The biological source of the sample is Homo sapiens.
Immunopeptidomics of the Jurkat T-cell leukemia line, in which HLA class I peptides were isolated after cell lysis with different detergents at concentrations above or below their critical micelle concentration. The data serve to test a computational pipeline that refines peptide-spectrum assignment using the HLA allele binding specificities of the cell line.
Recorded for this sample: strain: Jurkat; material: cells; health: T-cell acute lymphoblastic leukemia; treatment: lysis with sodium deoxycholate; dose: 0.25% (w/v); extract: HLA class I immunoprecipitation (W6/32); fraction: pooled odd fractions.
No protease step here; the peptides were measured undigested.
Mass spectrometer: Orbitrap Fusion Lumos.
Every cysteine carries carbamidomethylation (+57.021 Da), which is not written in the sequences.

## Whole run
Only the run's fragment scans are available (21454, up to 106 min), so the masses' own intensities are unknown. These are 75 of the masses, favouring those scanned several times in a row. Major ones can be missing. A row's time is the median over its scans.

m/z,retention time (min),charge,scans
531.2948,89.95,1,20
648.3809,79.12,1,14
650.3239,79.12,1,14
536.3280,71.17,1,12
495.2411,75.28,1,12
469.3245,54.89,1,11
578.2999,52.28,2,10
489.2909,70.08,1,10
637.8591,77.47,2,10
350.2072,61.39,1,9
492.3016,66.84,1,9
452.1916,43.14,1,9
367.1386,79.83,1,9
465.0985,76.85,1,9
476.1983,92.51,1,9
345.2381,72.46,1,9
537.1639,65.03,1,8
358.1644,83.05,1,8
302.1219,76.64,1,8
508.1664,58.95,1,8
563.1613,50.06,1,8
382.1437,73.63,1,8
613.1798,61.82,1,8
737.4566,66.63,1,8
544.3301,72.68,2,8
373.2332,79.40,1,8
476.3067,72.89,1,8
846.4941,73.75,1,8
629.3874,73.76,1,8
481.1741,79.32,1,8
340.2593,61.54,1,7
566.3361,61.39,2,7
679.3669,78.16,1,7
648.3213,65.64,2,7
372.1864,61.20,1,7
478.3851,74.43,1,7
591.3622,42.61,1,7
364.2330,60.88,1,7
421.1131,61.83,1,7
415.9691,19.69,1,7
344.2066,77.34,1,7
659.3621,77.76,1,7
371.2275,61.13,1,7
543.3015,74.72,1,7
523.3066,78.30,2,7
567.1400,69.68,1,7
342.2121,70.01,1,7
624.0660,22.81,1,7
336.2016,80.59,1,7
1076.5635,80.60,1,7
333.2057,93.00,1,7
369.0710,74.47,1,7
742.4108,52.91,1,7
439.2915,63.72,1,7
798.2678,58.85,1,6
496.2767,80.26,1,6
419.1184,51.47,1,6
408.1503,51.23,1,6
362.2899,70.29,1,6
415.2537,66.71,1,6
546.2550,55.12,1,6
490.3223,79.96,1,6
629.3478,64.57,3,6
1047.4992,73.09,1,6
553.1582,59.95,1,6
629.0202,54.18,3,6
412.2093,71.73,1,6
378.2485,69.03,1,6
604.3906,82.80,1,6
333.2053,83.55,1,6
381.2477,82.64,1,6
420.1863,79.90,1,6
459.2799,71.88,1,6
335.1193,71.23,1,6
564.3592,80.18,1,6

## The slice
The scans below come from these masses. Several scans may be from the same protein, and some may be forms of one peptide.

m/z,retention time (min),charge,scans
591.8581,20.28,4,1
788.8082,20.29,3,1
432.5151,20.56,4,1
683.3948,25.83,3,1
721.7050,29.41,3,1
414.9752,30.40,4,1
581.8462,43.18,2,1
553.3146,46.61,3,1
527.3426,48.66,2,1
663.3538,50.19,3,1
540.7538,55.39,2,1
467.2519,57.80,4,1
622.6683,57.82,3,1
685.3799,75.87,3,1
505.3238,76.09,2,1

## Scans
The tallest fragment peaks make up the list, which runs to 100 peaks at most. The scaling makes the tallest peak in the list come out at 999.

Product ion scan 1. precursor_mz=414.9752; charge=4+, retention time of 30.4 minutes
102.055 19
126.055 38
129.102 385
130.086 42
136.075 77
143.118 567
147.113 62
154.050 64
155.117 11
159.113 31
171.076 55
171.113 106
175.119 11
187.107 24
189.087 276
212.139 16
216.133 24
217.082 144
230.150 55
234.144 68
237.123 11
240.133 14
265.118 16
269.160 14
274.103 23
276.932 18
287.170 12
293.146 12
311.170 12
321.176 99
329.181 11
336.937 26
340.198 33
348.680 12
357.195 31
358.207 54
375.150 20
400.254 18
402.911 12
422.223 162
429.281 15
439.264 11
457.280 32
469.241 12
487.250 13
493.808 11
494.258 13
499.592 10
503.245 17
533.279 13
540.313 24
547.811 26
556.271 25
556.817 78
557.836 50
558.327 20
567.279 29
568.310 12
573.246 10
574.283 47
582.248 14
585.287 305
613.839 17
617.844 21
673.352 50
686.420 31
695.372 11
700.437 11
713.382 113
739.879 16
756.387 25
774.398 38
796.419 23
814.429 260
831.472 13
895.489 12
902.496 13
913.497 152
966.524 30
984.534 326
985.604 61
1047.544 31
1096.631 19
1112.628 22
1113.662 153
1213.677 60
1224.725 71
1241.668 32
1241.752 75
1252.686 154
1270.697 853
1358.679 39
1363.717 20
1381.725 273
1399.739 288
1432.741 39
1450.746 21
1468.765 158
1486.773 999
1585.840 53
Putative IDs: {"AVSEGTKAVTKYTSSK": "99%"}
Ion assignments:
mz,ion
147.113,y1
234.144,y2
321.176,y3
422.223,y4
585.287,y5
293.146,y5 2+
713.382,y6
357.195,y6 2+
814.429,y7
913.497,y8
984.534,y9
1112.628,y10
556.817,y10 2+
1213.677,y11
1270.697,y12
1399.739,y13
1486.773,y14
1585.840,y15
171.113,b2
673.352,b7
358.207,b11 3+
129.102,y1-H2O
130.086,y1-NH3
216.133,y2-H2O
567.279,y5-H2O
695.372,y6-H2O
348.680,y6-NH3 2+
796.419,y7-H2O
895.489,y8-H2O
966.524,y9-H2O
547.811,y10-H2O 2+
1252.686,y12-H2O
1381.725,y13-H2O
1468.765,y14-H2O
240.133,b3-H2O
143.118,a2
230.150,a3
159.113,internal-VS-CO
171.076,internal-TS-H2O
187.107,internal-VS
189.087,internal-TS
217.082,internal-SE
237.123,internal-YT-CO
265.118,internal-YT
269.160,internal-GTK-H2O
274.103,internal-SEG
287.170,internal-GTK
375.150,internal-SEGT
400.254,internal-TKAV
494.258,internal-TKYT
102.055,imm. E
136.075,imm. Y

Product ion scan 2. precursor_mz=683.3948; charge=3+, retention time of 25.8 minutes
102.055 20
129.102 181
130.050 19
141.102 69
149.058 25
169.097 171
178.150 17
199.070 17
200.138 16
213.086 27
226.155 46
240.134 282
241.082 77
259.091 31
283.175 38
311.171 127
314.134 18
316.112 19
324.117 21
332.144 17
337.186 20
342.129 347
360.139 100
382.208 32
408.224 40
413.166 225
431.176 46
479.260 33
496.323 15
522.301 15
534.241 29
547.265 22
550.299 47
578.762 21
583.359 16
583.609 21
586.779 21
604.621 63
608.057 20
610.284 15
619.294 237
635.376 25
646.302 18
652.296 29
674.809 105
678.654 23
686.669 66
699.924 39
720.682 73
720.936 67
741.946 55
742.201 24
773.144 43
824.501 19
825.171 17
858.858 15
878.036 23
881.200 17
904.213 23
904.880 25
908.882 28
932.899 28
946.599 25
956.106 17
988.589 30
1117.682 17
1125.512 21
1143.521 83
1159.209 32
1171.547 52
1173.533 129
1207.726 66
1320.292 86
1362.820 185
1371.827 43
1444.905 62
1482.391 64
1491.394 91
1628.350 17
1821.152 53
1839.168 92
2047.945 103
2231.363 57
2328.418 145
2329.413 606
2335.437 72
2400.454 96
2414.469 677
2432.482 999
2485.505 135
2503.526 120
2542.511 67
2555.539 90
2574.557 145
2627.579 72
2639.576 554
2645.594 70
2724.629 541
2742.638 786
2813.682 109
Putative IDs: no reliable match

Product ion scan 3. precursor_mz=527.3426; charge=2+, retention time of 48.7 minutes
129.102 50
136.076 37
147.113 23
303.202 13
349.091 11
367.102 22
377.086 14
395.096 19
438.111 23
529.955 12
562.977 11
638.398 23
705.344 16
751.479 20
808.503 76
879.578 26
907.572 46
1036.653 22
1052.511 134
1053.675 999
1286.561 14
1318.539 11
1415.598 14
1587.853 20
Putative IDs: {"RLLPSALGVK": "90%"}
Ion assignments:
mz,ion
147.113,y1
303.202,y3
638.398,b6
751.479,b7
808.503,b8
907.572,b9
129.102,y1-H2O
879.578,a9
1053.675,prec

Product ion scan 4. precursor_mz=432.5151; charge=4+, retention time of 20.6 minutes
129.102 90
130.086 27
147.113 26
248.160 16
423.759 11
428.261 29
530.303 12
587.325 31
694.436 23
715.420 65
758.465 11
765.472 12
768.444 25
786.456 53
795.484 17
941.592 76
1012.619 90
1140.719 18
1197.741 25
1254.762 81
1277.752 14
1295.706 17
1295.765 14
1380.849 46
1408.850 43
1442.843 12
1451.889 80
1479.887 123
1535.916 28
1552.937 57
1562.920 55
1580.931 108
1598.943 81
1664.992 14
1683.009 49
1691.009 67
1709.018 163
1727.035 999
Putative IDs: {"RKSTGGKAPRKQLATK": "99%"}
Ion assignments:
mz,ion
147.113,y1
248.160,y2
941.592,y8
1012.619,y9
1140.719,y10
1197.741,y11
1254.762,y12
1442.843,y14
530.303,b5
587.325,b6
715.420,b7
786.456,b8
1295.765,b12
1408.850,b13
1479.887,b14
1580.931,b15
129.102,y1-H2O
130.086,y1-NH3
1552.937,y15-H2O
768.444,b8-H2O
1277.752,b12-H2O
1562.920,b15-H2O
758.465,a8
1380.849,a13
1451.889,a14
428.261,prec-NH3 4+
1727.035,prec
694.436,internal-PRKQLA

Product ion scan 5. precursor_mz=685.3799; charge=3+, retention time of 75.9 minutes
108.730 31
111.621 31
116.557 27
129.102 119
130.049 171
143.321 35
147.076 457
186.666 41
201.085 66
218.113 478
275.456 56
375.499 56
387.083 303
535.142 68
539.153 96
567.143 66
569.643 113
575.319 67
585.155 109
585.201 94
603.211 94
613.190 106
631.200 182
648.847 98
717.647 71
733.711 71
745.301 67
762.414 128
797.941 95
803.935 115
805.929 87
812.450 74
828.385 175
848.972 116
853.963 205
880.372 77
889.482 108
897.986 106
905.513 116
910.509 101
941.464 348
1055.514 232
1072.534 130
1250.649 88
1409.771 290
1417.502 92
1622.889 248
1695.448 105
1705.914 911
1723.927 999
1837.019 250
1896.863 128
Putative IDs: {"AIRNDEELNKLLGGVTIAQ": "99%"}
Ion assignments:
mz,ion
147.076,y1
218.113,y2
828.385,b7
941.464,b8
1055.514,b9
648.847,b11 2+
1409.771,b12
762.414,b14 2+
1622.889,b15
1723.927,b16
1837.019,b17
130.049,y1-NH3
201.085,y2-NH3
1705.914,b16-H2O
853.963,b16-NH3 2+
910.509,b17-NH3 2+

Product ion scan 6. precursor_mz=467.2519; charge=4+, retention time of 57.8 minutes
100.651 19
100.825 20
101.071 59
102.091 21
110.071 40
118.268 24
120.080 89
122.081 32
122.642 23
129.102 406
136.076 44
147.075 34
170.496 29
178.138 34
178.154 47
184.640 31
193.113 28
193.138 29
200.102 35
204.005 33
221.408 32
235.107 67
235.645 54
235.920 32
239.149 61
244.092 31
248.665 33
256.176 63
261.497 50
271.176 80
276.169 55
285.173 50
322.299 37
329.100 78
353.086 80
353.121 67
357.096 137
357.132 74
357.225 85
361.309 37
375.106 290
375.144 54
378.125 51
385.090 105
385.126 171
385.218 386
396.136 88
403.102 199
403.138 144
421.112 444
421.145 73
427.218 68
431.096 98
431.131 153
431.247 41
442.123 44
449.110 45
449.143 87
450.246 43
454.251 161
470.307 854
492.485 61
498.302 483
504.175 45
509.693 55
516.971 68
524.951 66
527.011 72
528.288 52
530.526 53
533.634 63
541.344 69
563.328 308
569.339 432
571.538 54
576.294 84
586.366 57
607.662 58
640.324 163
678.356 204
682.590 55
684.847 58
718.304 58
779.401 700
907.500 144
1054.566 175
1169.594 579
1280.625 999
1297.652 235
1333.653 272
Putative IDs: {"VREIAQDFKTDLRFQ": "99%"}
Ion assignments:
mz,ion
147.075,y1
450.246,y3
563.328,y4
678.356,y5
779.401,y6
907.500,y7
454.251,y7 2+
1054.566,y8
1169.594,y9
1297.652,y10
684.847,y11 2+
256.176,b2
385.218,b3
193.113,b3 2+
498.302,b4
569.339,b5
285.173,b5 2+
524.951,b13 3+
576.294,y9-H2O 2+
1280.625,y10-NH3
640.324,y10-H2O 2+
239.149,b2-NH3
120.080,b2-NH3 2+
276.169,b5-H2O 2+
357.225,a3
470.307,a4
541.344,a5
200.102,internal-AQ
244.092,internal-QD
101.071,imm. Q

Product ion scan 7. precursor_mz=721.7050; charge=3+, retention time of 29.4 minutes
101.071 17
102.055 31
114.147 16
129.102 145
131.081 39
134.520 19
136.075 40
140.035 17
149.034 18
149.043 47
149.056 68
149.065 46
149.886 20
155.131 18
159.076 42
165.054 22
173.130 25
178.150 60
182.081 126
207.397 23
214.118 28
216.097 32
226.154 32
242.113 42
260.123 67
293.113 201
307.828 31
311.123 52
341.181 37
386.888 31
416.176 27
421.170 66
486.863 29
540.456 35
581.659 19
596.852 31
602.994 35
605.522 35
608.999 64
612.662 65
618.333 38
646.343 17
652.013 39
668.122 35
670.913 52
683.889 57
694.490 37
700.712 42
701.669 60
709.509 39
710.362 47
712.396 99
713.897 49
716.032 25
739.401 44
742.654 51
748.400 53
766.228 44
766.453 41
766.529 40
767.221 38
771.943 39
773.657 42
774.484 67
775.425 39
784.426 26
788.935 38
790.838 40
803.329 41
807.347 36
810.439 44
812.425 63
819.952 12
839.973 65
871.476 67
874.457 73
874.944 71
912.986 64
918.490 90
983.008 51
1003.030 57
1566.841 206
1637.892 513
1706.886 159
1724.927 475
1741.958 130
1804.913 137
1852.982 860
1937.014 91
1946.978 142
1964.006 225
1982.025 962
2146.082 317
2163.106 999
Putative IDs: {"SATVGPKAPSGGKKATQASQEY": "90%"}
Ion assignments:
mz,ion
182.081,y1
311.123,y2
874.457,y17 2+
1804.913,y18
159.076,b2
260.123,b3
712.396,b8
1637.892,b18
1724.927,b19
1852.982,b20
1982.025,b21
293.113,y2-H2O
421.170,y3-H2O
242.113,b3-H2O
341.181,b4-H2O
775.425,b17-NH3 2+
810.439,b18-H2O 2+
918.490,b20-NH3 2+
1964.006,b21-H2O
983.008,b21-NH3 2+
131.081,a2
716.032,prec-NH3 3+
2163.106,prec
216.097,internal-SQ
226.154,internal-PK
416.176,internal-ASQE
101.071,imm. Q
102.055,imm. E
136.075,imm. Y

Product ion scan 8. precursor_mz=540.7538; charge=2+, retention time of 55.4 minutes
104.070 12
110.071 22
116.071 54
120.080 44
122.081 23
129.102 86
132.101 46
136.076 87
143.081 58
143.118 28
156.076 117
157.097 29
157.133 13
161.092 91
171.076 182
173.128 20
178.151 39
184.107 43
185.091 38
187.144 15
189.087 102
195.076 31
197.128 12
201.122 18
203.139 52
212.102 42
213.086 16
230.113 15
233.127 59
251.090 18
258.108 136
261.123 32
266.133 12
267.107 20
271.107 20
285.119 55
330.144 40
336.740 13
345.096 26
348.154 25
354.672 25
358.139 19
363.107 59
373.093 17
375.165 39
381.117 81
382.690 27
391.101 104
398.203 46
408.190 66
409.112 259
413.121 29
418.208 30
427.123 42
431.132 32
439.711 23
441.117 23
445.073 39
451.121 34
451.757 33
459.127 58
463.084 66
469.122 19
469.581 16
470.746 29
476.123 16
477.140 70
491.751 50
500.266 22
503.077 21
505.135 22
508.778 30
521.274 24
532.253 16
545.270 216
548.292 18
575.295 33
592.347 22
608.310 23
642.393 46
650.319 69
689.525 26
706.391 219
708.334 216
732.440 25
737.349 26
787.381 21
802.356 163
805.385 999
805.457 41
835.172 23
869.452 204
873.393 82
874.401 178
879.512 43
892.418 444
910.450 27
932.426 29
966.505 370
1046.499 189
Putative IDs: {"STSPYFLEH": "99%"}
Ion assignments:
mz,ion
156.076,y1
285.119,y2
398.203,y3
545.270,y4
708.334,y5
354.672,y5 2+
805.385,y6
892.418,y7
189.087,b2
267.107,y2-H2O
787.381,y6-H2O
874.401,y7-H2O
171.076,b2-H2O
258.108,b3-H2O
161.092,a2
157.097,internal-SP-CO
185.091,internal-SP
233.127,internal-PY-CO
261.123,internal-PY
330.144,internal-SPY-H2O
348.154,internal-SPY
408.190,internal-PYF
521.274,internal-PYFL
650.319,internal-PYFLE
110.071,imm. H
120.080,imm. F
136.076,imm. Y

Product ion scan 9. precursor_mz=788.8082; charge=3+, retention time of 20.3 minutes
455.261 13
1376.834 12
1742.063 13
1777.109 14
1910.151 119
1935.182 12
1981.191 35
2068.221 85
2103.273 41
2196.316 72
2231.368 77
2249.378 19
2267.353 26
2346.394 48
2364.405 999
Putative IDs: {"PAKSAPAPKKGSKKAVTKAQKKD": "90%"}
Ion assignments:
mz,ion
1742.063,y16
1910.151,y18
1981.191,y19
2068.221,y20
2196.316,y21
2267.353,y22
455.261,b5
1376.834,b14
2103.273,b21
2231.368,b22
2364.405,prec

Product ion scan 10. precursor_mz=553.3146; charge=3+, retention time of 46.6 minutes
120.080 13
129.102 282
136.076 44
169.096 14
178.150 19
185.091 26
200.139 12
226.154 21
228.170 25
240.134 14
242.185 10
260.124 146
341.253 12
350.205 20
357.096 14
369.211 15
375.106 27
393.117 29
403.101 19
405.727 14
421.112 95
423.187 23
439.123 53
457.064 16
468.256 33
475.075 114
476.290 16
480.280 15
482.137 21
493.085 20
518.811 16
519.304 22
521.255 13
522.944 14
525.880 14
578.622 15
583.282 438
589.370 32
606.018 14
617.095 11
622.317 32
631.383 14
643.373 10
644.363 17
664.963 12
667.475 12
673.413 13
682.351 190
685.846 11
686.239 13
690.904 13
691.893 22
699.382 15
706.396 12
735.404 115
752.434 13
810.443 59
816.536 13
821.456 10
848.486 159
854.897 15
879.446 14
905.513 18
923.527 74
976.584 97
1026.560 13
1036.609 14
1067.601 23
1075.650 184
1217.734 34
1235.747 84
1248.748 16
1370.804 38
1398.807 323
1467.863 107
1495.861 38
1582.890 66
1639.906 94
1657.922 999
Putative IDs: {"RPVDDVKIIKAYPSG": "99%"}
Ion assignments:
mz,ion
260.124,y3
423.187,y4
622.317,y6
735.404,y7
848.486,y8
976.584,y9
1075.650,y10
468.256,b4
583.282,b5
682.351,b6
810.443,b7
405.727,b7 2+
923.527,b8
1036.609,b9
518.811,b9 2+
1235.747,b11
1398.807,b12
1495.861,b13
1582.890,b14
480.280,y9-NH3 2+
905.513,b8-H2O
1217.734,b11-H2O
690.904,b12-H2O 2+
1370.804,a12
1467.863,a13
1657.922,prec
185.091,internal-PS
200.139,internal-KA
228.170,internal-VK
242.185,internal-KI
341.253,internal-VKI
476.290,internal-IKAY
136.076,imm. Y

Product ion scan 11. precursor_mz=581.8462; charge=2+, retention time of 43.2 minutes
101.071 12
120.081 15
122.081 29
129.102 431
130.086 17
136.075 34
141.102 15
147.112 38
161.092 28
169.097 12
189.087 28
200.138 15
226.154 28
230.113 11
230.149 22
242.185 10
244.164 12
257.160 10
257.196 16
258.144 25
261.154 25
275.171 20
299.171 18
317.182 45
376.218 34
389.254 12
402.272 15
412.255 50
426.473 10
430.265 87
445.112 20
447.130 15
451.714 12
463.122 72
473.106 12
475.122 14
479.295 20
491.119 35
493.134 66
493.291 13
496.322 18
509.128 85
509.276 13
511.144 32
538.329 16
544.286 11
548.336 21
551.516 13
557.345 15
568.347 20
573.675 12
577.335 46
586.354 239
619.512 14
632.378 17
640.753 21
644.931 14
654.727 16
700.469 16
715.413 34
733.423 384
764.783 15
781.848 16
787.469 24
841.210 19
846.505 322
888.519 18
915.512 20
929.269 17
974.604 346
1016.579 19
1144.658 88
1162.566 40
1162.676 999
Putative IDs: {"STKIFPLTQK": "99%"}
Ion assignments:
mz,ion
147.112,y1
275.171,y2
376.218,y3
586.354,y5
733.423,y6
846.505,y7
974.604,y8
538.329,y9 2+
189.087,b2
317.182,b3
430.265,b4
577.335,b5
787.469,b7
888.519,b8
1016.579,b9
129.102,y1-H2O
130.086,y1-NH3
257.160,y2-H2O
258.144,y2-NH3
568.347,y5-H2O
715.413,y6-H2O
479.295,y8-NH3 2+
299.171,b3-H2O
412.255,b4-H2O
161.092,a2
402.272,a4
1162.676,prec
230.113,internal-TQ
230.149,internal-TK
242.185,internal-KI
389.254,internal-KIF
101.071,imm. Q
120.081,imm. F

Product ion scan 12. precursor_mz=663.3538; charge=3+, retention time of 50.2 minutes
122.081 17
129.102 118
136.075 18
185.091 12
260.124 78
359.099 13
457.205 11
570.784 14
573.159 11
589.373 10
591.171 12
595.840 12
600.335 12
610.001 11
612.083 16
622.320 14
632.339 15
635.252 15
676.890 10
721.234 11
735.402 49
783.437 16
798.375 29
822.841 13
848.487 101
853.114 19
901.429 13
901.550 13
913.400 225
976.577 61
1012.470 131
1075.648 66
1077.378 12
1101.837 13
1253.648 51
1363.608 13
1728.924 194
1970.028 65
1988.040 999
Compared with scan 10, the neutral mass is about 330.12 Da heavier. Shared peaks include that scan's y3, y6, y7, y8, y9 and y10. Shifted by that mass, divided by the ion's charge: that scan's b4 to 798.375 (b7 here), b5 to 913.400 (b8 here), b6 to 1012.470 (b9 here), b7 2+ to 570.784 (b10 2+ here), b8 to 1253.648 (b11 here).
Putative IDs: {"SQDRPVDDVKIIKAYPSG": "90%"}
Ion assignments:
mz,ion
260.124,y3
622.320,y6
735.402,y7
848.487,y8
976.577,y9
1075.648,y10
595.840,y11 2+
798.375,b7
913.400,b8
457.205,b8 2+
1012.470,b9
570.784,b10 2+
1253.648,b11
783.437,b14 2+
1728.924,b15
1988.040,prec
185.091,internal-PS
136.075,imm. Y

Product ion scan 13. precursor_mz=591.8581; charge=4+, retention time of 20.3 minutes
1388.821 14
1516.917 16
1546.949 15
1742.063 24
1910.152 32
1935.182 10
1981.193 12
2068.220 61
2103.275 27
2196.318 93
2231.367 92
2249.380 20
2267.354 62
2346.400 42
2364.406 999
The same neutral mass as scan 9, in a different charge state and at about the same time. Recurring here: scan 9's b21, b22, y16, y18, y19, y20, y21 and y22.
Putative IDs: {"PAKSAPAPKKGSKKAVTKAQKKD": "99%"}
Ion assignments:
mz,ion
1388.821,y13
1516.917,y14
1742.063,y16
1910.152,y18
1981.193,y19
2068.220,y20
2196.318,y21
2267.354,y22
1546.949,b16
2103.275,b21
2231.367,b22
2364.406,prec

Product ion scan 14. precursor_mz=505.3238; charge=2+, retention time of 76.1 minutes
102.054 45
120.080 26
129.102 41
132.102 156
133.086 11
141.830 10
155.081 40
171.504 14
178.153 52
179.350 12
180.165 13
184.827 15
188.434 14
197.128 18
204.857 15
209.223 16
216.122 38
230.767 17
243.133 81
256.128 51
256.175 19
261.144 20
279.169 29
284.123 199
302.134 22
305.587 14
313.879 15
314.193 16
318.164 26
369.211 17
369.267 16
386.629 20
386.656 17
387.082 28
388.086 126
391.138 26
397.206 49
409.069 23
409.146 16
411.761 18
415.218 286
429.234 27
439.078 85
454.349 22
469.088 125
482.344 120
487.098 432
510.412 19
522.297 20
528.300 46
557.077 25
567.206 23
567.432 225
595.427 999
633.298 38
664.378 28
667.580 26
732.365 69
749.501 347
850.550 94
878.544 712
Putative IDs: {"VRLLLPGEL": "99%"}
Ion assignments:
mz,ion
132.102,y1
261.144,y2
318.164,y3
415.218,y4
528.300,y5
256.175,b2
482.344,b4
595.427,b5
749.501,b7
878.544,b8
243.133,y2-H2O
397.206,y4-H2O
454.349,a4
567.432,a5
850.550,a8
155.081,internal-PG
284.123,internal-PGE
102.054,imm. E

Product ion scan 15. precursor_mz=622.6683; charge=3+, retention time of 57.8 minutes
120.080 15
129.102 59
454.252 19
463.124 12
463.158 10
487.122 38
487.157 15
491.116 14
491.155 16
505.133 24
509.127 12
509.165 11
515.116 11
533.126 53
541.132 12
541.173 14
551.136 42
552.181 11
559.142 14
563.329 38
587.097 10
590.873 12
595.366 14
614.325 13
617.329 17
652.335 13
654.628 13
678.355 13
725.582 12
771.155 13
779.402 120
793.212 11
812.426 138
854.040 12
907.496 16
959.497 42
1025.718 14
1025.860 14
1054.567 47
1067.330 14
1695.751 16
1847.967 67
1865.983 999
Same neutral mass as scan 6, in a different charge state and at about the same time. Recurring here: that scan's y4, y5, y6, y7, y7 2+ and y8.
Putative IDs: {"VREIAQDFKTDLRFQ": "90%"}
Ion assignments:
mz,ion
563.329,y4
678.355,y5
779.402,y6
907.496,y7
454.252,y7 2+
1054.567,y8
812.426,b7
959.497,b8
652.335,b11 2+
120.080,b2-NH3 2+
1865.983,prec

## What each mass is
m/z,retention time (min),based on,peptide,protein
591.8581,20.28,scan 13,PAKSAPAPKKGSKKAVTKAQKKD,H2BC4 (or a close relative)
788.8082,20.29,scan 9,PAKSAPAPKKGSKKAVTKAQKKD,H2BC4 (or a close relative)
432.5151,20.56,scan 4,RKSTGGKAPRKQLATK,H3C1 (or a close relative)
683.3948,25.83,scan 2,no label,-
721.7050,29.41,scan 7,SATVGPKAPSGGKKATQASQEY,H2AX
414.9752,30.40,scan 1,AVSEGTKAVTKYTSSK,H2BC4 (or a close relative)
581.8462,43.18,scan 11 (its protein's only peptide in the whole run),STKIFPLTQK,RESF1 (rests on one peptide)
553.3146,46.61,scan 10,RPVDDVKIIKAYPSG,PPIL1
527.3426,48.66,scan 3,RLLPSALGVK,CHD3
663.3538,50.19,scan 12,SQDRPVDDVKIIKAYPSG,PPIL1
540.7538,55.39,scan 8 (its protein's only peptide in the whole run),STSPYFLEH,TSPAN7 (rests on one peptide)
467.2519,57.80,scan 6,VREIAQDFKTDLRFQ,H3C1 (or a close relative)
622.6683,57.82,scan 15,VREIAQDFKTDLRFQ,H3C1 (or a close relative)
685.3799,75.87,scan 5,AIRNDEELNKLLGGVTIAQ,H2AX (or a close relative)
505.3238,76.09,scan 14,VRLLLPGEL,H2BC4 (or a close relative)

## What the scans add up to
- Scans 1, 9, 13 and 14: 3 peptides of Histone H2B type 1-C/E/F/G/I (H2BC4, P62807). These scans cover residues 4-26, 99-107 and 111-126 of its 126 residues. Each could also come from a close relative.
- Scans 4, 6 and 15: 2 peptides of Histone H3.1 (H3C1, P68431). These scans cover residues 9-24 and 72-86 of its 136 residues. Each could also come from a close relative.
- Scans 5 and 7: 2 peptides of Histone H2AX (H2AX, P16104). These scans cover residues 87-105 and 122-143 of its 143 residues. 1 of the peptides could also come from a close relative.
- Scans 10 and 12: 2 peptides of Peptidyl-prolyl cis-trans isomerase-like 1 (PPIL1, Q9Y3C6). These scans cover residues 149-166 of its 166 residues.